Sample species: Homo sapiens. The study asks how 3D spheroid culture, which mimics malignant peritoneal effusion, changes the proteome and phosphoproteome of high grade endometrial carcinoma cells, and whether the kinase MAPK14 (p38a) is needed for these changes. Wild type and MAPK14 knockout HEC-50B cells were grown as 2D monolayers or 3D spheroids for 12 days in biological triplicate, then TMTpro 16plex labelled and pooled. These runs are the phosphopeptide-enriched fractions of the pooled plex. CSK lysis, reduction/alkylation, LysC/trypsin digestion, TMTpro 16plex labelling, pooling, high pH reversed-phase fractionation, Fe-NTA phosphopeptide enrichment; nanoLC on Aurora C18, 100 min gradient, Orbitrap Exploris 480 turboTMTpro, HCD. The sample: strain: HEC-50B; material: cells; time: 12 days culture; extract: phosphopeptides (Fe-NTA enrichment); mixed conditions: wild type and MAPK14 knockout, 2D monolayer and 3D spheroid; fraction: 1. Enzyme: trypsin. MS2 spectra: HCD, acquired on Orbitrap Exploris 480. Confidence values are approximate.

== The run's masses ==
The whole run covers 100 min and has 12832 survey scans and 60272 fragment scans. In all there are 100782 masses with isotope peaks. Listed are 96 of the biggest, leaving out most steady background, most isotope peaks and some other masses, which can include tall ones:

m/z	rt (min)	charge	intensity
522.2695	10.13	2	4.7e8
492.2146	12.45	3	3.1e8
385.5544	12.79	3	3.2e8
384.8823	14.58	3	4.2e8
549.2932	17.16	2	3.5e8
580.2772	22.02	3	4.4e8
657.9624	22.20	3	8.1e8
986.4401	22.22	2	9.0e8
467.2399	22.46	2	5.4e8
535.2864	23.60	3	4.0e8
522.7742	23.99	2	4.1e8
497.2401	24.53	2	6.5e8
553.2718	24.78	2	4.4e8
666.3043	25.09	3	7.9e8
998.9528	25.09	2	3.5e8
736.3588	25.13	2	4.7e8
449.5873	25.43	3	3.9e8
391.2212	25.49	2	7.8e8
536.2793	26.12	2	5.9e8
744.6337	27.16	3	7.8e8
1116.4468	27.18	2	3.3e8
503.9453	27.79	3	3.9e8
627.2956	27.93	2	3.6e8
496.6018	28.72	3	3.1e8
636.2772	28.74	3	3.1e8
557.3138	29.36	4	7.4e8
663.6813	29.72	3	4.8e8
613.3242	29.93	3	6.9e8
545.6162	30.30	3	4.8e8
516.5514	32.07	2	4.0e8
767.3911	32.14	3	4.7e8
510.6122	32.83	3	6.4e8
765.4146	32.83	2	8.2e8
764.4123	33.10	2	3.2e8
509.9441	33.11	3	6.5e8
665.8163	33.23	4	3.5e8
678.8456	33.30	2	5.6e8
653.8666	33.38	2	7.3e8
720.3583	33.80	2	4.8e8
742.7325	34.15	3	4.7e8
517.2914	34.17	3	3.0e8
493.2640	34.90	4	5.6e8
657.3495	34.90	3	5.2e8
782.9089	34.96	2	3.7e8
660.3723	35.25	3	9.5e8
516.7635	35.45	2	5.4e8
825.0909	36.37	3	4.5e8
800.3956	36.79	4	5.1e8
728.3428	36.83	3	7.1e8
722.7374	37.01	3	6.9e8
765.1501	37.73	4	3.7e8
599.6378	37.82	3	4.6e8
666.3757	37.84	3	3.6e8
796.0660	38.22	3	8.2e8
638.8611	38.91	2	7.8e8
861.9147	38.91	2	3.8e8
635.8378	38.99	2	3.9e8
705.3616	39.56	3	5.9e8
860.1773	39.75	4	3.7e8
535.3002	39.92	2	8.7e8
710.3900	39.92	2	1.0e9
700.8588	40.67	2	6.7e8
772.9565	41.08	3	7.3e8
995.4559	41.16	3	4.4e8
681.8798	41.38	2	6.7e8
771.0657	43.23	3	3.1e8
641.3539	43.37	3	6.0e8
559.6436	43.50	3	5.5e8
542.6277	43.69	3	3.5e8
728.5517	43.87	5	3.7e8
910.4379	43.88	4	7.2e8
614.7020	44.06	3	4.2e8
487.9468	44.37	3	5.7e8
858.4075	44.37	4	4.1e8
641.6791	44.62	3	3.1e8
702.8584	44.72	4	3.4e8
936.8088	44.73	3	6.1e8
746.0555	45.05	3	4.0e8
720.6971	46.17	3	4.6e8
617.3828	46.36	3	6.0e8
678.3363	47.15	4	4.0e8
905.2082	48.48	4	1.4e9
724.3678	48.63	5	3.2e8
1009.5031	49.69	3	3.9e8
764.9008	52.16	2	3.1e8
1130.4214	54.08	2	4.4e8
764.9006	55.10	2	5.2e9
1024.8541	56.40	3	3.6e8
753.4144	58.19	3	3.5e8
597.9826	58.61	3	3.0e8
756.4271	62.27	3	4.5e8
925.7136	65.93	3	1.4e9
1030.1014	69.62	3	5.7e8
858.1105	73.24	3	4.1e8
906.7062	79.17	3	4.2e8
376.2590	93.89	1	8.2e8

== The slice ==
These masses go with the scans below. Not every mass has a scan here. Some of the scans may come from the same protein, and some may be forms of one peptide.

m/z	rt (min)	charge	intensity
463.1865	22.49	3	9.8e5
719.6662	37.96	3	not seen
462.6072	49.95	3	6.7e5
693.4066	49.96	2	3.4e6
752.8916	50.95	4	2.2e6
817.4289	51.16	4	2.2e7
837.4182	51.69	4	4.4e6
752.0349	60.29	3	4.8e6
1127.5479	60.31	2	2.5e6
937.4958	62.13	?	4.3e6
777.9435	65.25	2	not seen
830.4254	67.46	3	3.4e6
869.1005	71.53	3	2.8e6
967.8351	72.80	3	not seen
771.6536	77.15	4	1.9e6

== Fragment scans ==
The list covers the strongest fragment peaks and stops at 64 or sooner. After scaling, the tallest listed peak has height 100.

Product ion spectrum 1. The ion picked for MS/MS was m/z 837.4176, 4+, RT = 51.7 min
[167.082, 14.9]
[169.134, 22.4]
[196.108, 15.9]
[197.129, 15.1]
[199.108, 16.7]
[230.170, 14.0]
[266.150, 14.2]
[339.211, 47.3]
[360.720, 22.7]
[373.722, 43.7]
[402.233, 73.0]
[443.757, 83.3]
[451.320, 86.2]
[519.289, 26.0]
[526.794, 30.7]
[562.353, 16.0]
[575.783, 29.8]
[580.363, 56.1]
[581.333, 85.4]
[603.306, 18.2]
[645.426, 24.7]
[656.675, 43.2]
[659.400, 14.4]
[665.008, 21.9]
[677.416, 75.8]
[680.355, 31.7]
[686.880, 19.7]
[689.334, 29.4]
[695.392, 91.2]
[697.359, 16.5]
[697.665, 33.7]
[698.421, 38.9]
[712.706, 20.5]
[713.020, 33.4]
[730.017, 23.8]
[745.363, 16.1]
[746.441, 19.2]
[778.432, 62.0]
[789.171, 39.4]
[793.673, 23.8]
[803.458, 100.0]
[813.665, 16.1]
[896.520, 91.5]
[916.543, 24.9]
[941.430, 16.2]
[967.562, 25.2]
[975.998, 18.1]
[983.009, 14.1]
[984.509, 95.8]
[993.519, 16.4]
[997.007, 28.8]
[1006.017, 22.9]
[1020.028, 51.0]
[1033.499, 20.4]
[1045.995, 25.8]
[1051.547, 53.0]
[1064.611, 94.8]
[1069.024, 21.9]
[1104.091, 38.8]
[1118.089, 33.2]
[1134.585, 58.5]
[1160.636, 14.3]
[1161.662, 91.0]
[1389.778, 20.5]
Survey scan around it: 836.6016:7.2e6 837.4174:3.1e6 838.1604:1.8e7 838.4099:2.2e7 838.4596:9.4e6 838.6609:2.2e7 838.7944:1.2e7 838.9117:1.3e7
Sequence: (tmtpro)-RLEQTSVRDPS(ph)PEADAPVLGS(ph)PEK(tmtpro)
Match confidence: 99%
Annotated peaks:
[167.082, 14.9] <unknown>
[169.134, 22.4] <int PV-28>
[196.108, 15.9] <unknown>
[197.129, 15.1] <int PV>
[199.108, 16.7] <unknown>
[230.170, 14.0] <unknown>
[266.150, 14.2] <unknown>
[339.211, 47.3] <y(3)^2>
[360.720, 22.7] <unknown>
[373.722, 43.7] <y(4)-98^2>
[402.233, 73.0] <y(5)-98^2>
[443.757, 83.3] <unknown>
[451.320, 86.2] <y(1)>
[519.289, 26.0] <unknown>
[526.794, 30.7] <unknown>
[562.353, 16.0] <y(2)-18>
[575.783, 29.8] <unknown>
[580.363, 56.1] <y(2)>
[581.333, 85.4] <unknown>
[603.306, 18.2] <unknown>
[645.426, 24.7] <unknown>
[656.675, 43.2] <unknown>
[659.400, 14.4] <y(3)-18>
[665.008, 21.9] <unknown>
[677.416, 75.8] <y(3)>
[680.355, 31.7] <unknown>
[686.880, 19.7] <b(9)-17^2>
[689.334, 29.4] <b(15)^3>
[695.392, 91.2] <b(9)^2>
[697.359, 16.5] <unknown>
[697.665, 33.7] <unknown>
[698.421, 38.9] <unknown>
[712.706, 20.5] <unknown>
[713.020, 33.4] <b(16)^3>
[730.017, 23.8] <unknown>
[745.363, 16.1] <b(17)^3>
[746.441, 19.2] <y(4)-98>
[778.432, 62.0] <b(11)-98^2>
[789.171, 39.4] <unknown>
[793.673, 23.8] <unknown>
[803.458, 100.0] <y(5)-98>
[813.665, 16.1] <unknown>
[896.520, 91.5] <unknown>
[916.543, 24.9] <y(6)-98>
[941.430, 16.2] <unknown>
[967.562, 25.2] <unknown>
[975.998, 18.1] <unknown>
[983.009, 14.1] <unknown>
[984.509, 95.8] <b(15)-98^2>
[993.519, 16.4] <unknown>
[997.007, 28.8] <unknown>
[1006.017, 22.9] <unknown>
[1020.028, 51.0] <b(16)-98^2>
[1033.499, 20.4] <b(15)^2>
[1045.995, 25.8] <unknown>
[1051.547, 53.0] <unknown>
[1064.611, 94.8] <unknown>
[1069.024, 21.9] <b(16)^2>
[1104.091, 38.8] <unknown>
[1118.089, 33.2] <b(18)-98^2>
[1134.585, 58.5] <unknown>
[1160.636, 14.3] <unknown>
[1161.662, 91.0] <unknown>
[1389.778, 20.5] <b(9)>

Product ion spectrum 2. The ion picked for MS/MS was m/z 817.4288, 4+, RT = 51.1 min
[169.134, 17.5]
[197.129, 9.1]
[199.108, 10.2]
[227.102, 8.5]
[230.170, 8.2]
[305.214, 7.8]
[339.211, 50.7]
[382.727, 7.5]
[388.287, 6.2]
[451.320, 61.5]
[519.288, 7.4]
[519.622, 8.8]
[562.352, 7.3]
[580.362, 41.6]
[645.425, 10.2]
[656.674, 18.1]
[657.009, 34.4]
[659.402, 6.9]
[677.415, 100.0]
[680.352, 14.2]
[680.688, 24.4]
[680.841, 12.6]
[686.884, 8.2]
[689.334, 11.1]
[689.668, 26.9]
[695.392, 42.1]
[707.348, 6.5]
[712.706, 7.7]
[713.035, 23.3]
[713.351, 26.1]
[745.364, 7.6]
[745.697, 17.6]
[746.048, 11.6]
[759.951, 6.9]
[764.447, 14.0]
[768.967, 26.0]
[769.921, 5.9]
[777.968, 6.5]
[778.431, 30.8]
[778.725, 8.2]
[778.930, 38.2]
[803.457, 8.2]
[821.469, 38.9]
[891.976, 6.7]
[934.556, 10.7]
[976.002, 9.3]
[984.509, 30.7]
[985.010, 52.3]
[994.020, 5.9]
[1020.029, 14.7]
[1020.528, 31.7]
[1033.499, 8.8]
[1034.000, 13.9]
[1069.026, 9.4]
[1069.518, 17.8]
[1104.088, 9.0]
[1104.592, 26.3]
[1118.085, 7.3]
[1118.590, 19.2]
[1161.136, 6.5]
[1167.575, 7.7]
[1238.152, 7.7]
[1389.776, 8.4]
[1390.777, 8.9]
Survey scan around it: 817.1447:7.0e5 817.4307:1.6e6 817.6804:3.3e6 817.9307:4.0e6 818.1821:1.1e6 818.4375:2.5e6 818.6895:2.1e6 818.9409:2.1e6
Relative to scan 1, this peptide measures about 79.96 Da lighter. The peaks in common include scan 1's b(9)^2, b(15)^2, b(15)^3, b(17)^3, y(1), y(2), y(3) and y(3)^2.
Sequence: (tmtpro)-RLEQTSVRDPS(ph)PEADAPVLGSPEK(tmtpro)
Match confidence: 99%
Annotated peaks:
[169.134, 17.5] <int PV-28>
[197.129, 9.1] <int PV>
[199.108, 10.2] <int PE-28>
[227.102, 8.5] <int PE>
[230.170, 8.2] <unknown>
[305.214, 7.8] <tag ion>
[339.211, 50.7] <y(3)^2>
[382.727, 7.5] <y(4)^2>
[388.287, 6.2] <unknown>
[451.320, 61.5] <y(1)>
[519.288, 7.4] <unknown>
[519.622, 8.8] <unknown>
[562.352, 7.3] <y(2)-18>
[580.362, 41.6] <y(2)>
[645.425, 10.2] <unknown>
[656.674, 18.1] <unknown>
[657.009, 34.4] <unknown>
[659.402, 6.9] <y(3)-18>
[677.415, 100.0] <y(3)>
[680.352, 14.2] <unknown>
[680.688, 24.4] <unknown>
[680.841, 12.6] <unknown>
[686.884, 8.2] <b(9)-17^2>
[689.334, 11.1] <b(15)^3>
[689.668, 26.9] <b(15)^3 13C>
[695.392, 42.1] <b(9)^2>
[707.348, 6.5] <unknown>
[712.706, 7.7] <unknown>
[713.035, 23.3] <unknown>
[713.351, 26.1] <unknown>
[745.364, 7.6] <b(17)^3>
[745.697, 17.6] <b(17)^3 13C>
[746.048, 11.6] <unknown>
[759.951, 6.9] <unknown>
[764.447, 14.0] <y(4)>
[768.967, 26.0] <unknown>
[769.921, 5.9] <unknown>
[777.968, 6.5] <unknown>
[778.431, 30.8] <b(11)-98^2>
[778.725, 8.2] <unknown>
[778.930, 38.2] <b(11)-98^2 13C>
[803.457, 8.2] <y(5)-18>
[821.469, 38.9] <y(5)>
[891.976, 6.7] <unknown>
[934.556, 10.7] <y(6)>
[976.002, 9.3] <unknown>
[984.509, 30.7] <b(15)-98^2>
[985.010, 52.3] <b(15)-98^2 13C>
[994.020, 5.9] <unknown>
[1020.029, 14.7] <b(16)-98^2>
[1020.528, 31.7] <b(16)-98^2 13C>
[1033.499, 8.8] <b(15)^2>
[1034.000, 13.9] <b(15)^2 13C>
[1069.026, 9.4] <unknown>
[1069.518, 17.8] <unknown>
[1104.088, 9.0] <unknown>
[1104.592, 26.3] <unknown>
[1118.085, 7.3] <b(18)-98^2>
[1118.590, 19.2] <b(18)-98^2 13C>
[1161.136, 6.5] <unknown>
[1167.575, 7.7] <unknown>
[1238.152, 7.7] <unknown>
[1389.776, 8.4] <b(9)>
[1390.777, 8.9] <b(9) 13C>

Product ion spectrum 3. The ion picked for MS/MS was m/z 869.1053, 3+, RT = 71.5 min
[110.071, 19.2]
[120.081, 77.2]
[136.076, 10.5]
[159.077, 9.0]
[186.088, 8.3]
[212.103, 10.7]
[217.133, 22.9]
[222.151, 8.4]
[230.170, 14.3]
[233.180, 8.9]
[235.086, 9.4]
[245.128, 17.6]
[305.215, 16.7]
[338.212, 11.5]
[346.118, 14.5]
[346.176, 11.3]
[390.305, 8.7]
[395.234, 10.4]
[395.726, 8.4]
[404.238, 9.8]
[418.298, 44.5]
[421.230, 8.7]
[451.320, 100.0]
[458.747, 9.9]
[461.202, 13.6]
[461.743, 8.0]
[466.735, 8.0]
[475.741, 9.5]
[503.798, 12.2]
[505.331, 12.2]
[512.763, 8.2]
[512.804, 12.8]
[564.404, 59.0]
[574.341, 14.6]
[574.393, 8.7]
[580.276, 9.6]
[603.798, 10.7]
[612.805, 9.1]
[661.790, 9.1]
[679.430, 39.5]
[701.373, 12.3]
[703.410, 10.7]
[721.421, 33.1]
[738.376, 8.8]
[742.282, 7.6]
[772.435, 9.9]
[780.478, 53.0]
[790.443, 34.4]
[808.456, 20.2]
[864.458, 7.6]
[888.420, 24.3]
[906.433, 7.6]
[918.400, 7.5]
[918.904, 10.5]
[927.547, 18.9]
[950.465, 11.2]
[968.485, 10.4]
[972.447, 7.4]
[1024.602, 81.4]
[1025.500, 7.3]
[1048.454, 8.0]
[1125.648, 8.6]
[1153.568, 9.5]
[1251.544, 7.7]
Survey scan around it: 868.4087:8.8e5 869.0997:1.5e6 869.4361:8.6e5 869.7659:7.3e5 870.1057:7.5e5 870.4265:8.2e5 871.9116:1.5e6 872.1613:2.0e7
Sequence: (tmtpro)-LSS(ph)FSC(cam)GQASATPFTDIK(tmtpro)
Match confidence: 85%
Annotated peaks:
[110.071, 19.2] <unknown>
[120.081, 77.2] <imm F>
[136.076, 10.5] <unknown>
[159.077, 9.0] <int AS>
[186.088, 8.3] <int GQ>
[212.103, 10.7] <unknown>
[217.133, 22.9] <int PF-28>
[222.151, 8.4] <unknown>
[230.170, 14.3] <unknown>
[233.180, 8.9] <unknown>
[235.086, 9.4] <unknown>
[245.128, 17.6] <int PF>
[305.215, 16.7] <tag ion>
[338.212, 11.5] <unknown>
[346.118, 14.5] <int C(cam)GQ>
[346.176, 11.3] <int TPF>
[390.305, 8.7] <a(1)>
[395.234, 10.4] <unknown>
[395.726, 8.4] <unknown>
[404.238, 9.8] <unknown>
[418.298, 44.5] <b(1)>
[421.230, 8.7] <unknown>
[451.320, 100.0] <y(1)>
[458.747, 9.9] <unknown>
[461.202, 13.6] <int PFTD>
[461.743, 8.0] <unknown>
[466.735, 8.0] <unknown>
[475.741, 9.5] <unknown>
[503.798, 12.2] <y(6)-18^2>
[505.331, 12.2] <b(2)>
[512.763, 8.2] <unknown>
[512.804, 12.8] <y(6)^2>
[564.404, 59.0] <y(2)>
[574.341, 14.6] <unknown>
[574.393, 8.7] <unknown>
[580.276, 9.6] <unknown>
[603.798, 10.7] <unknown>
[612.805, 9.1] <unknown>
[661.790, 9.1] <unknown>
[679.430, 39.5] <y(3)>
[701.373, 12.3] <unknown>
[703.410, 10.7] <unknown>
[721.421, 33.1] <b(4)-98>
[738.376, 8.8] <unknown>
[742.282, 7.6] <unknown>
[772.435, 9.9] <unknown>
[780.478, 53.0] <y(4)>
[790.443, 34.4] <unknown>
[808.456, 20.2] <b(5)-98>
[864.458, 7.6] <unknown>
[888.420, 24.3] <b(5)-18>
[906.433, 7.6] <b(5)>
[918.400, 7.5] <unknown>
[918.904, 10.5] <unknown>
[927.547, 18.9] <y(5)>
[950.465, 11.2] <unknown>
[968.485, 10.4] <b(6)-98>
[972.447, 7.4] <unknown>
[1024.602, 81.4] <y(6)>
[1025.500, 7.3] <b(7)-98>
[1048.454, 8.0] <b(6)-18>
[1125.648, 8.6] <y(7)>
[1153.568, 9.5] <b(8)-98>
[1251.544, 7.7] <b(8)>

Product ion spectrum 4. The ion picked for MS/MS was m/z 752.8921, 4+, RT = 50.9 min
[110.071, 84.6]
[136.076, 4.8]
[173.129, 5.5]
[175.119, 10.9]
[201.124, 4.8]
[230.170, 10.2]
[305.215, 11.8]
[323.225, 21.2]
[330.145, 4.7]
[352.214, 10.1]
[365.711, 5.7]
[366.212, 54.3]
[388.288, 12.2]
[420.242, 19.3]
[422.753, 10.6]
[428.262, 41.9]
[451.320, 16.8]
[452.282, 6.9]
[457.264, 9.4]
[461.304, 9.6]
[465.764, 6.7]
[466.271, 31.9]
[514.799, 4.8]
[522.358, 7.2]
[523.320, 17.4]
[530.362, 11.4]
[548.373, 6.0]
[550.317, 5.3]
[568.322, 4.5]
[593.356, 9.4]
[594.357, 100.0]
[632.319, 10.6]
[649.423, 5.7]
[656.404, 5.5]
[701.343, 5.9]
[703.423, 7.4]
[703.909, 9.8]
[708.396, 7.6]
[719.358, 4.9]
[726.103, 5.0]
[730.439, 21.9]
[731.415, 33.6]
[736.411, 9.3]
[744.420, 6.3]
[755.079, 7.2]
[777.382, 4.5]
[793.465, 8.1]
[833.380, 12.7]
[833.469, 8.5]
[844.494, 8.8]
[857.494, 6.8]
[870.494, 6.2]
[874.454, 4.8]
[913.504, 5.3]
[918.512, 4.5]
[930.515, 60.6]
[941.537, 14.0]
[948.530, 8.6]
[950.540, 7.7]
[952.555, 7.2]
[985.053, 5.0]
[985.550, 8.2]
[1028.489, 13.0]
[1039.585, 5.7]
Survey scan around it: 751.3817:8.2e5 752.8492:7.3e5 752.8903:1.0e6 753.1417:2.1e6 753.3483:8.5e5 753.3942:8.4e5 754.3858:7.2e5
Sequence: (tmtpro)-FAAHISPAQGS(ph)PK(tmtpro)PPPAAS(ph)PGVR
Match confidence: 90%
Runners-up: (tmtpro)-FAAHIS(ph)PAQGSPK(tmtpro)PPPAAS(ph)PGVR - 10%
Annotated peaks (top candidate):
[110.071, 84.6] <imm H>
[136.076, 4.8] <unknown>
[173.129, 5.5] <int IS-28>
[175.119, 10.9] <y(1)>
[201.124, 4.8] <int IS>
[230.170, 10.2] <unknown>
[305.215, 11.8] <tag ion>
[323.225, 21.2] <unknown>
[330.145, 4.7] <unknown>
[352.214, 10.1] <unknown>
[365.711, 5.7] <unknown>
[366.212, 54.3] <b(4)^2>
[388.288, 12.2] <unknown>
[420.242, 19.3] <unknown>
[422.753, 10.6] <b(5)^2>
[428.262, 41.9] <y(4)>
[451.320, 16.8] <unknown>
[452.282, 6.9] <b(1)>
[457.264, 9.4] <b(6)-18^2>
[461.304, 9.6] <unknown>
[465.764, 6.7] <y(10)-98^2>
[466.271, 31.9] <b(6)^2>
[514.799, 4.8] <b(7)^2>
[522.358, 7.2] <unknown>
[523.320, 17.4] <b(2)>
[530.362, 11.4] <int PK(tmtpro)>
[548.373, 6.0] <unknown>
[550.317, 5.3] <b(8)^2>
[568.322, 4.5] <y(6)-98>
[593.356, 9.4] <unknown>
[594.357, 100.0] <b(3)>
[632.319, 10.6] <unknown>
[649.423, 5.7] <unknown>
[656.404, 5.5] <unknown>
[701.343, 5.9] <unknown>
[703.423, 7.4] <a(4)>
[703.909, 9.8] <unknown>
[708.396, 7.6] <unknown>
[719.358, 4.9] <unknown>
[726.103, 5.0] <unknown>
[730.439, 21.9] <y(12)-98^2>
[731.415, 33.6] <b(4)>
[736.411, 9.3] <y(8)-98>
[744.420, 6.3] <unknown>
[755.079, 7.2] <unknown>
[777.382, 4.5] <unknown>
[793.465, 8.1] <unknown>
[833.380, 12.7] <unknown>
[833.469, 8.5] <y(9)-98>
[844.494, 8.8] <b(5)>
[857.494, 6.8] <unknown>
[870.494, 6.2] <unknown>
[874.454, 4.8] <unknown>
[913.504, 5.3] <unknown>
[918.512, 4.5] <unknown>
[930.515, 60.6] <y(10)-98>
[941.537, 14.0] <unknown>
[948.530, 8.6] <unknown>
[950.540, 7.7] <unknown>
[952.555, 7.2] <unknown>
[985.053, 5.0] <unknown>
[985.550, 8.2] <unknown>
[1028.489, 13.0] <y(10)>
[1039.585, 5.7] <unknown>

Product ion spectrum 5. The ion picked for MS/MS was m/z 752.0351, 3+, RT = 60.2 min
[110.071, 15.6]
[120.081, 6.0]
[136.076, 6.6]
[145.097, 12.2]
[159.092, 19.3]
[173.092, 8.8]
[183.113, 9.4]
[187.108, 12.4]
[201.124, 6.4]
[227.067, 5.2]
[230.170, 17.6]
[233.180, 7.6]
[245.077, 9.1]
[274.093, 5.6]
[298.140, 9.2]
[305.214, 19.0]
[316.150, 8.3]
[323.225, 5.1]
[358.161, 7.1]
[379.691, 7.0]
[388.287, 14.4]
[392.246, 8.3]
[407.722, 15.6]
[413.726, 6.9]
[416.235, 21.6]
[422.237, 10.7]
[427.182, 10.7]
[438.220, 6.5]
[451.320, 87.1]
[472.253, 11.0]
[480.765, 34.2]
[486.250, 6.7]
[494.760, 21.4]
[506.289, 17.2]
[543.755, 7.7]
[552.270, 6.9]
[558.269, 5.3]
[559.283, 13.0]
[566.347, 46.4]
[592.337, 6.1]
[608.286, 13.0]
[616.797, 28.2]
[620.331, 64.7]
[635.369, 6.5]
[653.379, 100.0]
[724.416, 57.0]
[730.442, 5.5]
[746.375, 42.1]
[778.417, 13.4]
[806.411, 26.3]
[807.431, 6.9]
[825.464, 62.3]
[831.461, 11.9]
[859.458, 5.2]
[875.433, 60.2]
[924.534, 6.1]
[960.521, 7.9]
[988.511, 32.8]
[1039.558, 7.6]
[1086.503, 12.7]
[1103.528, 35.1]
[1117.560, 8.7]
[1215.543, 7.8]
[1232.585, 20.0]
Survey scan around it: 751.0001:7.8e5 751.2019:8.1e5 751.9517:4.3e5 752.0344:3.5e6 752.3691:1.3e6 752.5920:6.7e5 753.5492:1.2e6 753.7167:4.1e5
Sequence: (tmtpro)-SNNWS(ph)LEDVTASDK(tmtpro)
Match confidence: 99%
Annotated peaks:
[110.071, 15.6] <unknown>
[120.081, 6.0] <unknown>
[136.076, 6.6] <unknown>
[145.097, 12.2] <int TA-28>
[159.092, 19.3] <imm W>
[173.092, 8.8] <int TA>
[183.113, 9.4] <int VT-18>
[187.108, 12.4] <unknown>
[201.124, 6.4] <int VT>
[227.067, 5.2] <int ED-18>
[230.170, 17.6] <unknown>
[233.180, 7.6] <unknown>
[245.077, 9.1] <int ED>
[274.093, 5.6] <unknown>
[298.140, 9.2] <int DVT-18>
[305.214, 19.0] <tag ion>
[316.150, 8.3] <int DVT>
[323.225, 5.1] <unknown>
[358.161, 7.1] <int LED>
[379.691, 7.0] <unknown>
[388.287, 14.4] <unknown>
[392.246, 8.3] <b(1)>
[407.722, 15.6] <unknown>
[413.726, 6.9] <unknown>
[416.235, 21.6] <unknown>
[422.237, 10.7] <unknown>
[427.182, 10.7] <unknown>
[438.220, 6.5] <unknown>
[451.320, 87.1] <y(1)>
[472.253, 11.0] <unknown>
[480.765, 34.2] <unknown>
[486.250, 6.7] <unknown>
[494.760, 21.4] <unknown>
[506.289, 17.2] <b(2)>
[543.755, 7.7] <unknown>
[552.270, 6.9] <unknown>
[558.269, 5.3] <unknown>
[559.283, 13.0] <unknown>
[566.347, 46.4] <y(2)>
[592.337, 6.1] <a(3)>
[608.286, 13.0] <unknown>
[616.797, 28.2] <unknown>
[620.331, 64.7] <b(3)>
[635.369, 6.5] <y(3)-18>
[653.379, 100.0] <y(3)>
[724.416, 57.0] <y(4)>
[730.442, 5.5] <unknown>
[746.375, 42.1] <unknown>
[778.417, 13.4] <a(4)>
[806.411, 26.3] <b(4)>
[807.431, 6.9] <unknown>
[825.464, 62.3] <y(5)>
[831.461, 11.9] <unknown>
[859.458, 5.2] <unknown>
[875.433, 60.2] <b(5)-98>
[924.534, 6.1] <y(6)>
[960.521, 7.9] <unknown>
[988.511, 32.8] <b(6)-98>
[1039.558, 7.6] <y(7)>
[1086.503, 12.7] <b(6)>
[1103.528, 35.1] <unknown>
[1117.560, 8.7] <b(7)-98>
[1215.543, 7.8] <b(7)>
[1232.585, 20.0] <b(8)-98>

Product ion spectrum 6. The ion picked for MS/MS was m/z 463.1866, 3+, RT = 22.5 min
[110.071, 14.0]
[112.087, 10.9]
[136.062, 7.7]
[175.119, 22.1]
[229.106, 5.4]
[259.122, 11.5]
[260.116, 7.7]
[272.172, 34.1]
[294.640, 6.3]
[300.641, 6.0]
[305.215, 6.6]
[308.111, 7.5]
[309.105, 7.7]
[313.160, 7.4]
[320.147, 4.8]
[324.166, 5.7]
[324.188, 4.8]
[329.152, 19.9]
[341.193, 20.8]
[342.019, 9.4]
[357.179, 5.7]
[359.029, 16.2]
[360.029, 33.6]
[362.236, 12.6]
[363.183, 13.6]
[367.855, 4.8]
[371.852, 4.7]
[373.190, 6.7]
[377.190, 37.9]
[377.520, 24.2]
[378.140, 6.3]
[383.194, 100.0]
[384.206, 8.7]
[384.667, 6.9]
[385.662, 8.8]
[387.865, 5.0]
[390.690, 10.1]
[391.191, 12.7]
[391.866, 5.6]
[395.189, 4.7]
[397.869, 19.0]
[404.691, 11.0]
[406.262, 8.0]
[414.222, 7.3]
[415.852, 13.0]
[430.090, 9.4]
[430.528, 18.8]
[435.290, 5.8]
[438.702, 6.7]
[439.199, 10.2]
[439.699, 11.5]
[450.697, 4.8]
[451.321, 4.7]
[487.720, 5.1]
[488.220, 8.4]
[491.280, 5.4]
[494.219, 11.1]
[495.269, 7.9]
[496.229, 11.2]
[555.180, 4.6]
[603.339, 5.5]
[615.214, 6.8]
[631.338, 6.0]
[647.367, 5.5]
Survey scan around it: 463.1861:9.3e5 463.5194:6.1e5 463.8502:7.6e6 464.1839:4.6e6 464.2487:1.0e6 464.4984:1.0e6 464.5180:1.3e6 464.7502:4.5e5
Sequence: (tmtpro)-TEAS(ph)GS(ph)ESR
Match confidence: 30%
Annotated peaks:
[110.071, 14.0] <unknown>
[112.087, 10.9] <imm R-17>
[136.062, 7.7] <unknown>
[175.119, 22.1] <y(1)>
[229.106, 5.4] <unknown>
[259.122, 11.5] <y(5)-98^2>
[260.116, 7.7] <unknown>
[272.172, 34.1] <unknown>
[294.640, 6.3] <unknown>
[300.641, 6.0] <unknown>
[305.215, 6.6] <tag ion>
[308.111, 7.5] <y(5)^2>
[309.105, 7.7] <unknown>
[313.160, 7.4] <unknown>
[320.147, 4.8] <unknown>
[324.166, 5.7] <unknown>
[324.188, 4.8] <unknown>
[329.152, 19.9] <unknown>
[341.193, 20.8] <unknown>
[342.019, 9.4] <unknown>
[357.179, 5.7] <unknown>
[359.029, 16.2] <unknown>
[360.029, 33.6] <unknown>
[362.236, 12.6] <unknown>
[363.183, 13.6] <unknown>
[367.855, 4.8] <unknown>
[371.852, 4.7] <unknown>
[373.190, 6.7] <unknown>
[377.190, 37.9] <unknown>
[377.520, 24.2] <unknown>
[378.140, 6.3] <y(7)-98^2>
[383.194, 100.0] <unknown>
[384.206, 8.7] <unknown>
[384.667, 6.9] <unknown>
[385.662, 8.8] <unknown>
[387.865, 5.0] <unknown>
[390.690, 10.1] <unknown>
[391.191, 12.7] <y(3)>
[391.866, 5.6] <unknown>
[395.189, 4.7] <unknown>
[397.869, 19.0] <unknown>
[404.691, 11.0] <unknown>
[406.262, 8.0] <b(1)>
[414.222, 7.3] <unknown>
[415.852, 13.0] <unknown>
[430.090, 9.4] <unknown>
[430.528, 18.8] <prec-98^3>
[435.290, 5.8] <unknown>
[438.702, 6.7] <unknown>
[439.199, 10.2] <unknown>
[439.699, 11.5] <unknown>
[450.697, 4.8] <unknown>
[451.321, 4.7] <unknown>
[487.720, 5.1] <unknown>
[488.220, 8.4] <unknown>
[491.280, 5.4] <unknown>
[494.219, 11.1] <unknown>
[495.269, 7.9] <unknown>
[496.229, 11.2] <unknown>
[555.180, 4.6] <unknown>
[603.339, 5.5] <unknown>
[615.214, 6.8] <y(5)>
[631.338, 6.0] <unknown>
[647.367, 5.5] <unknown>

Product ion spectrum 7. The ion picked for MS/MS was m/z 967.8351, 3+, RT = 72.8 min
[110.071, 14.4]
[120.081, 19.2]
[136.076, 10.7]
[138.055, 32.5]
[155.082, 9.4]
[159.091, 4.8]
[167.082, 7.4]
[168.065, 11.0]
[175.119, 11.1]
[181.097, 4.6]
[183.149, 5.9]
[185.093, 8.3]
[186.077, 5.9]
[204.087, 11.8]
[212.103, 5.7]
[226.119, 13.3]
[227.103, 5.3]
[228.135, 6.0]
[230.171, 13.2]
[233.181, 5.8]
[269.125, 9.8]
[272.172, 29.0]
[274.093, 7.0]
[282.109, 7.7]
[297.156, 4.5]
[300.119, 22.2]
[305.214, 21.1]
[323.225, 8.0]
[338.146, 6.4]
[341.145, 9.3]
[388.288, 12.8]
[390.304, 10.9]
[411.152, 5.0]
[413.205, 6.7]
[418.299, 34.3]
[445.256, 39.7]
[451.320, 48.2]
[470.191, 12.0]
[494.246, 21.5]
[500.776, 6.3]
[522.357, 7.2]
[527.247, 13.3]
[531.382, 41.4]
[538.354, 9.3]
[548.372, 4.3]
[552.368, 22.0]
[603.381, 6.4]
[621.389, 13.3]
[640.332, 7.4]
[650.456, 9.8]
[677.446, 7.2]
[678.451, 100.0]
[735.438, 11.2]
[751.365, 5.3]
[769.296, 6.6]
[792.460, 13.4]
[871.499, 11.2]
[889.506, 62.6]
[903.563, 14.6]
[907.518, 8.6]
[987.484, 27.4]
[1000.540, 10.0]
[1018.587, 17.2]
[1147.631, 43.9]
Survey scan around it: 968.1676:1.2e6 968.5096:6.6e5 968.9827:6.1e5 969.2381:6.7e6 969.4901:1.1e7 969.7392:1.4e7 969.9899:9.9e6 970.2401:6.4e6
Sequence: (tmtpro)-IIFPQDEPSDLNLQPGNS(ph)TK(tmtpro)
Match confidence: 98%
Annotated peaks:
[110.071, 14.4] <unknown>
[120.081, 19.2] <imm F>
[136.076, 10.7] <unknown>
[138.055, 32.5] <unknown>
[155.082, 9.4] <int PG>
[159.091, 4.8] <unknown>
[167.082, 7.4] <int PS-18>
[168.065, 11.0] <unknown>
[175.119, 11.1] <unknown>
[181.097, 4.6] <unknown>
[183.149, 5.9] <unknown>
[185.093, 8.3] <int PS>
[186.077, 5.9] <unknown>
[204.087, 11.8] <unknown>
[212.103, 5.7] <unknown>
[226.119, 13.3] <int PQ>
[227.103, 5.3] <int EP>
[228.135, 6.0] <int LN>
[230.171, 13.2] <unknown>
[233.181, 5.8] <unknown>
[269.125, 9.8] <int PGN>
[272.172, 29.0] <unknown>
[274.093, 7.0] <unknown>
[282.109, 7.7] <int PSD-18>
[297.156, 4.5] <unknown>
[300.119, 22.2] <int PSD>
[305.214, 21.1] <tag ion>
[323.225, 8.0] <unknown>
[338.146, 6.4] <unknown>
[341.145, 9.3] <int PQD>
[388.288, 12.8] <unknown>
[390.304, 10.9] <a(1)>
[411.152, 5.0] <unknown>
[413.205, 6.7] <int PSDL>
[418.299, 34.3] <b(1)>
[445.256, 39.7] <y(6)-98^2>
[451.320, 48.2] <y(1)>
[470.191, 12.0] <int PQDE>
[494.246, 21.5] <y(6)^2>
[500.776, 6.3] <unknown>
[522.357, 7.2] <unknown>
[527.247, 13.3] <int PSDLN>
[531.382, 41.4] <b(2)>
[538.354, 9.3] <unknown>
[548.372, 4.3] <unknown>
[552.368, 22.0] <y(2)>
[603.381, 6.4] <unknown>
[621.389, 13.3] <y(3)-98>
[640.332, 7.4] <int PSDLNL>
[650.456, 9.8] <a(3)>
[677.446, 7.2] <unknown>
[678.451, 100.0] <b(3)>
[735.438, 11.2] <y(4)-98>
[751.365, 5.3] <unknown>
[769.296, 6.6] <unknown>
[792.460, 13.4] <y(5)-98>
[871.499, 11.2] <unknown>
[889.506, 62.6] <y(6)-98>
[903.563, 14.6] <b(5)>
[907.518, 8.6] <unknown>
[987.484, 27.4] <y(6)>
[1000.540, 10.0] <unknown>
[1018.587, 17.2] <b(6)>
[1147.631, 43.9] <b(7)>

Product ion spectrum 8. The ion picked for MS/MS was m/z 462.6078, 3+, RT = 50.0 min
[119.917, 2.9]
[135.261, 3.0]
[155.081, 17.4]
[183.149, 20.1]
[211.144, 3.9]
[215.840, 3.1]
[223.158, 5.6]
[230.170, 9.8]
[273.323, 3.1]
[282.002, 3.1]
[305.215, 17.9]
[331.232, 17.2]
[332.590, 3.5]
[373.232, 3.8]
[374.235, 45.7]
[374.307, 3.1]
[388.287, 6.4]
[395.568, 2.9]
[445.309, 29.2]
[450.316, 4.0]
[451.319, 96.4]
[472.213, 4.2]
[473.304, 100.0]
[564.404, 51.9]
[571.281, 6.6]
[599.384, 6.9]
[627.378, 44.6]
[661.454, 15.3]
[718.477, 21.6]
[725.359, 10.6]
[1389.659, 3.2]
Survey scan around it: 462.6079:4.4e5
Sequence: (tmtpro)-S(ph)VPGPLK(tmtpro)
Match confidence: 99%
Annotated peaks:
[119.917, 2.9] <unknown>
[135.261, 3.0] <unknown>
[155.081, 17.4] <int PG>
[183.149, 20.1] <int PL-28>
[211.144, 3.9] <int PL>
[215.840, 3.1] <unknown>
[223.158, 5.6] <unknown>
[230.170, 9.8] <unknown>
[273.323, 3.1] <unknown>
[282.002, 3.1] <unknown>
[305.215, 17.9] <tag ion>
[331.232, 17.2] <y(3)^2>
[332.590, 3.5] <unknown>
[373.232, 3.8] <unknown>
[374.235, 45.7] <unknown>
[374.307, 3.1] <unknown>
[388.287, 6.4] <unknown>
[395.568, 2.9] <unknown>
[445.309, 29.2] <unknown>
[450.316, 4.0] <unknown>
[451.319, 96.4] <y(1)>
[472.213, 4.2] <b(1)>
[473.304, 100.0] <b(2)-98>
[564.404, 51.9] <y(2)>
[571.281, 6.6] <b(2)>
[599.384, 6.9] <unknown>
[627.378, 44.6] <b(4)-98>
[661.454, 15.3] <y(3)>
[718.477, 21.6] <y(4)>
[725.359, 10.6] <b(4)>
[1389.659, 3.2] <unknown>

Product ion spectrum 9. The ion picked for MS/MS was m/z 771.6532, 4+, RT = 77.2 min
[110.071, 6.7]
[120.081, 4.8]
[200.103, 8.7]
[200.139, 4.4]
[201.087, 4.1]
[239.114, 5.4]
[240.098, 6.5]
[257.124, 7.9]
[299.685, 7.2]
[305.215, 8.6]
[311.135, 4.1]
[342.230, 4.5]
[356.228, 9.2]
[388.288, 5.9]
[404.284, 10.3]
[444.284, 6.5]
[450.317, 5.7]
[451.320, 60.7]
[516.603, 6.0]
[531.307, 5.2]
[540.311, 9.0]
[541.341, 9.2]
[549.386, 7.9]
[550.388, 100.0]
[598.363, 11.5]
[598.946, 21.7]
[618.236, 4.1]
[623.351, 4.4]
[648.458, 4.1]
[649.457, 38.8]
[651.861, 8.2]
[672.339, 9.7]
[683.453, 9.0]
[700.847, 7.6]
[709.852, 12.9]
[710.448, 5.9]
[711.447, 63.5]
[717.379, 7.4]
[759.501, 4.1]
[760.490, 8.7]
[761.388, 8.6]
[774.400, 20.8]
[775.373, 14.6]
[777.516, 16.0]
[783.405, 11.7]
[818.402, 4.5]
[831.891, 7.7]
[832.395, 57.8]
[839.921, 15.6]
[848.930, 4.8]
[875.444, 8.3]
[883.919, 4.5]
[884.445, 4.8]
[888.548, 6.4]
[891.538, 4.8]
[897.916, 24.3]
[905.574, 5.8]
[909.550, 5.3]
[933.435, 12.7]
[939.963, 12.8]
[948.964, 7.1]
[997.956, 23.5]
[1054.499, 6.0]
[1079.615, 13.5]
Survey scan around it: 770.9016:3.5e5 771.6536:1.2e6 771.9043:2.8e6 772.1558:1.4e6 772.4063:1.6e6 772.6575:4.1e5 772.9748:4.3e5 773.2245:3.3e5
Sequence: (tmtpro)-VHGLPTTS(ph)PSGMNMAELAQQVVK(tmtpro)
Match confidence: 80%
Runners-up: (tmtpro)-VHGLPTT(ph)SPSGMNMAELAQQVVK(tmtpro) - 15%
Annotated peaks (top candidate):
[110.071, 6.7] <imm H>
[120.081, 4.8] <unknown>
[200.103, 8.7] <int AQ>
[200.139, 4.4] <unknown>
[201.087, 4.1] <int AE>
[239.114, 5.4] <unknown>
[240.098, 6.5] <unknown>
[257.124, 7.9] <int QQ>
[299.685, 7.2] <b(3)^2>
[305.215, 8.6] <tag ion>
[311.135, 4.1] <unknown>
[342.230, 4.5] <unknown>
[356.228, 9.2] <b(4)^2>
[388.288, 5.9] <unknown>
[404.284, 10.3] <b(1)>
[444.284, 6.5] <unknown>
[450.317, 5.7] <unknown>
[451.320, 60.7] <y(1)>
[516.603, 6.0] <unknown>
[531.307, 5.2] <unknown>
[540.311, 9.0] <b(8)-98^2>
[541.341, 9.2] <b(2)>
[549.386, 7.9] <unknown>
[550.388, 100.0] <y(2)>
[598.363, 11.5] <b(3)>
[598.946, 21.7] <unknown>
[618.236, 4.1] <int PSGMNM>
[623.351, 4.4] <unknown>
[648.458, 4.1] <unknown>
[649.457, 38.8] <y(3)>
[651.861, 8.2] <unknown>
[672.339, 9.7] <b(10)-18^2>
[683.453, 9.0] <a(4)>
[700.847, 7.6] <b(11)-18^2>
[709.852, 12.9] <b(11)^2>
[710.448, 5.9] <unknown>
[711.447, 63.5] <b(4)>
[717.379, 7.4] <unknown>
[759.501, 4.1] <y(4)-18>
[760.490, 8.7] <y(4)-17>
[761.388, 8.6] <unknown>
[774.400, 20.8] <unknown>
[775.373, 14.6] <b(12)^2>
[777.516, 16.0] <y(4)>
[783.405, 11.7] <b(13)-98^2>
[818.402, 4.5] <unknown>
[831.891, 7.7] <unknown>
[832.395, 57.8] <b(13)^2>
[839.921, 15.6] <unknown>
[848.930, 4.8] <b(14)-98^2>
[875.444, 8.3] <unknown>
[883.919, 4.5] <unknown>
[884.445, 4.8] <b(15)-98^2>
[888.548, 6.4] <y(5)-17>
[891.538, 4.8] <b(6)-18>
[897.916, 24.3] <b(14)^2>
[905.574, 5.8] <y(5)>
[909.550, 5.3] <b(6)>
[933.435, 12.7] <b(15)^2>
[939.963, 12.8] <unknown>
[948.964, 7.1] <b(16)-98^2>
[997.956, 23.5] <b(16)^2>
[1054.499, 6.0] <b(17)^2>
[1079.615, 13.5] <b(8)-98>

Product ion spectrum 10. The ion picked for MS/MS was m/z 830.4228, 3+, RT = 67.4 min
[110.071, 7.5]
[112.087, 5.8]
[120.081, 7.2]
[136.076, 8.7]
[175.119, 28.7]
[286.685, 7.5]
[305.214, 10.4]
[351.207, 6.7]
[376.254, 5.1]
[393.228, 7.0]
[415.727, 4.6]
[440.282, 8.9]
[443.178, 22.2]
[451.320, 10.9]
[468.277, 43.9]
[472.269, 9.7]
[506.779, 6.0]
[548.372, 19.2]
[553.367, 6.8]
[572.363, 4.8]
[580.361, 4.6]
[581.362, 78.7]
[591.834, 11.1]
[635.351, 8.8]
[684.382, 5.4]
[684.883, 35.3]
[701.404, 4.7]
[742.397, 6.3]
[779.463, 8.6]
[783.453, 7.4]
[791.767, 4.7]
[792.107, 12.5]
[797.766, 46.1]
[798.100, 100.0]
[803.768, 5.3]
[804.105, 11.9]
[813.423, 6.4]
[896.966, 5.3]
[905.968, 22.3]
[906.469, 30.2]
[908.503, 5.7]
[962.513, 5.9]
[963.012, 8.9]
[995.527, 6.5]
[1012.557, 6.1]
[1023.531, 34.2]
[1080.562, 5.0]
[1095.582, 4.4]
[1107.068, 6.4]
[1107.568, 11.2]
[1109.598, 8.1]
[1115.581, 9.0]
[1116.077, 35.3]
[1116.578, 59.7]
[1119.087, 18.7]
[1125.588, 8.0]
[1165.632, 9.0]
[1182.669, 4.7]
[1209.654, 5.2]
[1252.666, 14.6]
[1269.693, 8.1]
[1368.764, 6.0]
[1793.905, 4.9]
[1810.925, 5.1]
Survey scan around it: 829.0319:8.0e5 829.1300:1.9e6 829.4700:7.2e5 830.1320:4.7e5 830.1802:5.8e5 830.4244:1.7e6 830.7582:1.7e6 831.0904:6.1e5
Sequence: (tmtpro)-YIPTEDVSGLS(ph)LEEQLRR
Match confidence: 98%
Annotated peaks:
[110.071, 7.5] <unknown>
[112.087, 5.8] <imm R-17>
[120.081, 7.2] <unknown>
[136.076, 8.7] <imm Y>
[175.119, 28.7] <y(1)>
[286.685, 7.5] <y(4)^2>
[305.214, 10.4] <tag ion>
[351.207, 6.7] <y(5)^2>
[376.254, 5.1] <unknown>
[393.228, 7.0] <unknown>
[415.727, 4.6] <y(6)^2>
[440.282, 8.9] <a(1)>
[443.178, 22.2] <int PTED>
[451.320, 10.9] <unknown>
[468.277, 43.9] <b(1)>
[472.269, 9.7] <y(7)^2>
[506.779, 6.0] <y(8)-98^2>
[548.372, 19.2] <unknown>
[553.367, 6.8] <a(2)>
[572.363, 4.8] <y(4)>
[580.361, 4.6] <unknown>
[581.362, 78.7] <b(2)>
[591.834, 11.1] <y(10)-98^2>
[635.351, 8.8] <y(11)-98^2>
[684.382, 5.4] <y(5)-17>
[684.883, 35.3] <y(12)-98^2>
[701.404, 4.7] <y(5)>
[742.397, 6.3] <y(13)-98^2>
[779.463, 8.6] <b(4)>
[783.453, 7.4] <unknown>
[791.767, 4.7] <unknown>
[792.107, 12.5] <unknown>
[797.766, 46.1] <prec-98^3>
[798.100, 100.0] <prec-98^3 13C>
[803.768, 5.3] <unknown>
[804.105, 11.9] <unknown>
[813.423, 6.4] <y(6)-17>
[896.966, 5.3] <unknown>
[905.968, 22.3] <y(16)-98^2>
[906.469, 30.2] <y(16)-98^2 13C>
[908.503, 5.7] <b(5)>
[962.513, 5.9] <y(17)-98^2>
[963.012, 8.9] <y(17)-98^2 13C>
[995.527, 6.5] <unknown>
[1012.557, 6.1] <y(8)-98>
[1023.531, 34.2] <b(6)>
[1080.562, 5.0] <unknown>
[1095.582, 4.4] <unknown>
[1107.068, 6.4] <unknown>
[1107.568, 11.2] <unknown>
[1109.598, 8.1] <unknown>
[1115.581, 9.0] <unknown>
[1116.077, 35.3] <unknown>
[1116.578, 59.7] <unknown>
[1119.087, 18.7] <unknown>
[1125.588, 8.0] <unknown>
[1165.632, 9.0] <unknown>
[1182.669, 4.7] <y(10)-98>
[1209.654, 5.2] <unknown>
[1252.666, 14.6] <unknown>
[1269.693, 8.1] <y(11)-98>
[1368.764, 6.0] <y(12)-98>
[1793.905, 4.9] <unknown>
[1810.925, 5.1] <y(16)-98>

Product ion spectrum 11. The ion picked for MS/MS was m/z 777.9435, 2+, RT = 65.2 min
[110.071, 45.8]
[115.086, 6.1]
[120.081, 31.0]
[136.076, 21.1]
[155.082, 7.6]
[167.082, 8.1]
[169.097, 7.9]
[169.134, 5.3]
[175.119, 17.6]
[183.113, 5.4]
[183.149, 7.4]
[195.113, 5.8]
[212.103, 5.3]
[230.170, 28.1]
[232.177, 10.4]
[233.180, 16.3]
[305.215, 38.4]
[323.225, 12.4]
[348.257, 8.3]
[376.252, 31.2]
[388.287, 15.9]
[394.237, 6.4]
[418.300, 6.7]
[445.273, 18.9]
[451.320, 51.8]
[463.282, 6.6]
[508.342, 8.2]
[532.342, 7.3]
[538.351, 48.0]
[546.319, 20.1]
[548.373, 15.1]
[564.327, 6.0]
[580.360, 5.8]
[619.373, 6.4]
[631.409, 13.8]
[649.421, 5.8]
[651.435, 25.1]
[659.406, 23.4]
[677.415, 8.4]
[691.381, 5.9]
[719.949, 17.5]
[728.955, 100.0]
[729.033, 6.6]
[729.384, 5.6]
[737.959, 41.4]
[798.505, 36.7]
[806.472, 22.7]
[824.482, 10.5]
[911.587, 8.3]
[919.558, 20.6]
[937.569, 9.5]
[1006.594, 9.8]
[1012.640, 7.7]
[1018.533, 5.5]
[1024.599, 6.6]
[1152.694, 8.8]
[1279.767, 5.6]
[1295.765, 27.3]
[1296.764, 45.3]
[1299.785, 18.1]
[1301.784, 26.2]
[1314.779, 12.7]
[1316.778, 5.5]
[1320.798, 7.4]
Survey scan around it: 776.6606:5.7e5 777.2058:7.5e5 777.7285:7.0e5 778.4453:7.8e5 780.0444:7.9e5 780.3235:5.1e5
Sequence: (tmtpro)-AS(ph)TIFLSK(tmtpro)
Match confidence: 65%
Runners-up: (tmtpro)-AST(ph)IFLSK(tmtpro) - 30%
Annotated peaks (top candidate):
[110.071, 45.8] <unknown>
[115.086, 6.1] <unknown>
[120.081, 31.0] <imm F>
[136.076, 21.1] <unknown>
[155.082, 7.6] <unknown>
[167.082, 8.1] <unknown>
[169.097, 7.9] <unknown>
[169.134, 5.3] <unknown>
[175.119, 17.6] <unknown>
[183.113, 5.4] <unknown>
[183.149, 7.4] <unknown>
[195.113, 5.8] <unknown>
[212.103, 5.3] <unknown>
[230.170, 28.1] <unknown>
[232.177, 10.4] <unknown>
[233.180, 16.3] <unknown>
[305.215, 38.4] <tag ion>
[323.225, 12.4] <unknown>
[348.257, 8.3] <a(1)>
[376.252, 31.2] <b(1)>
[388.287, 15.9] <unknown>
[394.237, 6.4] <unknown>
[418.300, 6.7] <unknown>
[445.273, 18.9] <b(2)-98>
[451.320, 51.8] <y(1)>
[463.282, 6.6] <unknown>
[508.342, 8.2] <unknown>
[532.342, 7.3] <unknown>
[538.351, 48.0] <y(2)>
[546.319, 20.1] <b(3)-98>
[548.373, 15.1] <unknown>
[564.327, 6.0] <unknown>
[580.360, 5.8] <unknown>
[619.373, 6.4] <unknown>
[631.409, 13.8] <unknown>
[649.421, 5.8] <unknown>
[651.435, 25.1] <y(3)>
[659.406, 23.4] <b(4)-98>
[677.415, 8.4] <unknown>
[691.381, 5.9] <unknown>
[719.949, 17.5] <unknown>
[728.955, 100.0] <prec-98^2>
[729.033, 6.6] <unknown>
[729.384, 5.6] <unknown>
[737.959, 41.4] <unknown>
[798.505, 36.7] <y(4)>
[806.472, 22.7] <b(5)-98>
[824.482, 10.5] <unknown>
[911.587, 8.3] <y(5)>
[919.558, 20.6] <b(6)-98>
[937.569, 9.5] <unknown>
[1006.594, 9.8] <b(7)-98>
[1012.640, 7.7] <y(6)>
[1018.533, 5.5] <unknown>
[1024.599, 6.6] <unknown>
[1152.694, 8.8] <unknown>
[1279.767, 5.6] <unknown>
[1295.765, 27.3] <unknown>
[1296.764, 45.3] <unknown>
[1299.785, 18.1] <unknown>
[1301.784, 26.2] <unknown>
[1314.779, 12.7] <unknown>
[1316.778, 5.5] <unknown>
[1320.798, 7.4] <unknown>

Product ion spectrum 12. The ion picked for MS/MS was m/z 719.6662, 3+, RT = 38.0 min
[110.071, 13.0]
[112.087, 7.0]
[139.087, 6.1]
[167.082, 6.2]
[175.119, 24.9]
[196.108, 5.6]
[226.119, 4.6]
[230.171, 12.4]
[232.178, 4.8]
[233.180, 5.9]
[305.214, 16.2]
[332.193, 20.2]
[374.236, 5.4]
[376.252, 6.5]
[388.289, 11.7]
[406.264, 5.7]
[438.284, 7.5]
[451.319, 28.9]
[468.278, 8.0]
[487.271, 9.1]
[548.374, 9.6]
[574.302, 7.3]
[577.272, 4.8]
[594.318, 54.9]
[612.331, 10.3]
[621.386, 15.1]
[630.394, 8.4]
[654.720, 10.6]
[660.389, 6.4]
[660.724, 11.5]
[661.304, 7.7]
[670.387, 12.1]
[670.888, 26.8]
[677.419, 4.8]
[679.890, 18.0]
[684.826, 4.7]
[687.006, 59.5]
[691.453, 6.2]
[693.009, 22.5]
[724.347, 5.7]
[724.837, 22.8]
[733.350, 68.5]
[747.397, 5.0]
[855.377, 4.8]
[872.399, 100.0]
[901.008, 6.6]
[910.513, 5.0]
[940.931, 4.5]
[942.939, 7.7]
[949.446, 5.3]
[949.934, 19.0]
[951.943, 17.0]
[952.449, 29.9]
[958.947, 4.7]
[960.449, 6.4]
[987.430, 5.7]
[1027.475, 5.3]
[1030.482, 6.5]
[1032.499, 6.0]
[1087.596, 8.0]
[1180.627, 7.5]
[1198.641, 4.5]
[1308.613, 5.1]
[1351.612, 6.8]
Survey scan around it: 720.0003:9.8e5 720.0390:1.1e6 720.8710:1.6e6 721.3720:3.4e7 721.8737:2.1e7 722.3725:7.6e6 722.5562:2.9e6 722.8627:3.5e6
Sequence: (tmtpro)-YGS(ph)PPQRDPNWNGER
Match confidence: 99%
Annotated peaks:
[110.071, 13.0] <unknown>
[112.087, 7.0] <imm R-17>
[139.087, 6.1] <unknown>
[167.082, 6.2] <unknown>
[175.119, 24.9] <y(1)>
[196.108, 5.6] <unknown>
[226.119, 4.6] <int PQ>
[230.171, 12.4] <unknown>
[232.178, 4.8] <unknown>
[233.180, 5.9] <unknown>
[305.214, 16.2] <tag ion>
[332.193, 20.2] <unknown>
[374.236, 5.4] <unknown>
[376.252, 6.5] <unknown>
[388.289, 11.7] <unknown>
[406.264, 5.7] <unknown>
[438.284, 7.5] <unknown>
[451.319, 28.9] <unknown>
[468.278, 8.0] <b(1)>
[487.271, 9.1] <unknown>
[548.374, 9.6] <unknown>
[574.302, 7.3] <unknown>
[577.272, 4.8] <b(7)-17^2>
[594.318, 54.9] <b(3)-98>
[612.331, 10.3] <unknown>
[621.386, 15.1] <unknown>
[630.394, 8.4] <unknown>
[654.720, 10.6] <unknown>
[660.389, 6.4] <unknown>
[660.724, 11.5] <unknown>
[661.304, 7.7] <y(5)>
[670.387, 12.1] <unknown>
[670.888, 26.8] <unknown>
[677.419, 4.8] <unknown>
[679.890, 18.0] <unknown>
[684.826, 4.7] <y(11)^2>
[687.006, 59.5] <prec-98^3>
[691.453, 6.2] <unknown>
[693.009, 22.5] <unknown>
[724.347, 5.7] <y(12)-18^2>
[724.837, 22.8] <y(12)-17^2>
[733.350, 68.5] <y(12)^2>
[747.397, 5.0] <unknown>
[855.377, 4.8] <y(7)-17>
[872.399, 100.0] <y(7)>
[901.008, 6.6] <unknown>
[910.513, 5.0] <unknown>
[940.931, 4.5] <unknown>
[942.939, 7.7] <unknown>
[949.446, 5.3] <unknown>
[949.934, 19.0] <unknown>
[951.943, 17.0] <unknown>
[952.449, 29.9] <unknown>
[958.947, 4.7] <unknown>
[960.449, 6.4] <unknown>
[987.430, 5.7] <y(8)>
[1027.475, 5.3] <unknown>
[1030.482, 6.5] <unknown>
[1032.499, 6.0] <unknown>
[1087.596, 8.0] <unknown>
[1180.627, 7.5] <unknown>
[1198.641, 4.5] <unknown>
[1308.613, 5.1] <unknown>
[1351.612, 6.8] <y(11)-17>

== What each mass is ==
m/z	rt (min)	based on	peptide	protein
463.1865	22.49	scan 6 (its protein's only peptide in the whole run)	(tmtpro)-TEAS(ph)GS(ph)ESR (only a guess)	PPP6R2, if the peptide is right (rests on one peptide)
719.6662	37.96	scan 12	(tmtpro)-YGS(ph)PPQRDPNWNGER	CASC3
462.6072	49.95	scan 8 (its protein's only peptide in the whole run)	(tmtpro)-S(ph)VPGPLK(tmtpro)	STK4 (rests on one peptide)
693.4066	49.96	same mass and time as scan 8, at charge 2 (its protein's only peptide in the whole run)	(tmtpro)-S(ph)VPGPLK(tmtpro)	STK4 (rests on one peptide)
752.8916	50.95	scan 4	(tmtpro)-FAAHISPAQGS(ph)PK(tmtpro)PPPAAS(ph)PGVR (site uncertain)	TFEB
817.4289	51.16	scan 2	(tmtpro)-RLEQTSVRDPS(ph)PEADAPVLGSPEK(tmtpro)	CASC3
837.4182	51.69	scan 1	(tmtpro)-RLEQTSVRDPS(ph)PEADAPVLGS(ph)PEK(tmtpro)	CASC3
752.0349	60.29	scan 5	(tmtpro)-SNNWS(ph)LEDVTASDK(tmtpro)	MELK
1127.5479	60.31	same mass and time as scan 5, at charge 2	(tmtpro)-SNNWS(ph)LEDVTASDK(tmtpro)	MELK
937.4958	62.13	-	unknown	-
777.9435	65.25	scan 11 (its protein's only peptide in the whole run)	(tmtpro)-AS(ph)TIFLSK(tmtpro) (site uncertain)	CCNY (or a close relative) (rests on one peptide)
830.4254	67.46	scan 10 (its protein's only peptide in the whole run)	(tmtpro)-YIPTEDVSGLS(ph)LEEQLRR	BIRC2 (rests on one peptide)
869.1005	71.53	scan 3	(tmtpro)-LSS(ph)FSC(cam)GQASATPFTDIK(tmtpro)	MELK
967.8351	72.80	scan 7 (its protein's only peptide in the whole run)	(tmtpro)-IIFPQDEPSDLNLQPGNS(ph)TK(tmtpro)	TRPM7 (rests on one peptide)
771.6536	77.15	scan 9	(tmtpro)-VHGLPTTS(ph)PSGMNMAELAQQVVK(tmtpro) (site uncertain)	TFEB

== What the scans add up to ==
- Scans 1, 2 and 12: 2 peptides of Protein CASC3 (CASC3, O15234). These scans cover residues 263-277 and 353-376 of its 703 residues.
- Scans 3 and 5: 2 peptides of Maternal embryonic leucine zipper kinase (MELK, Q14680). These scans cover residues 334-365 of its 651 residues.
- Scans 4 and 9: 2 peptides of Transcription factor EB (TFEB, P19484). These scans cover residues 104-126 and 325-347 of its 476 residues.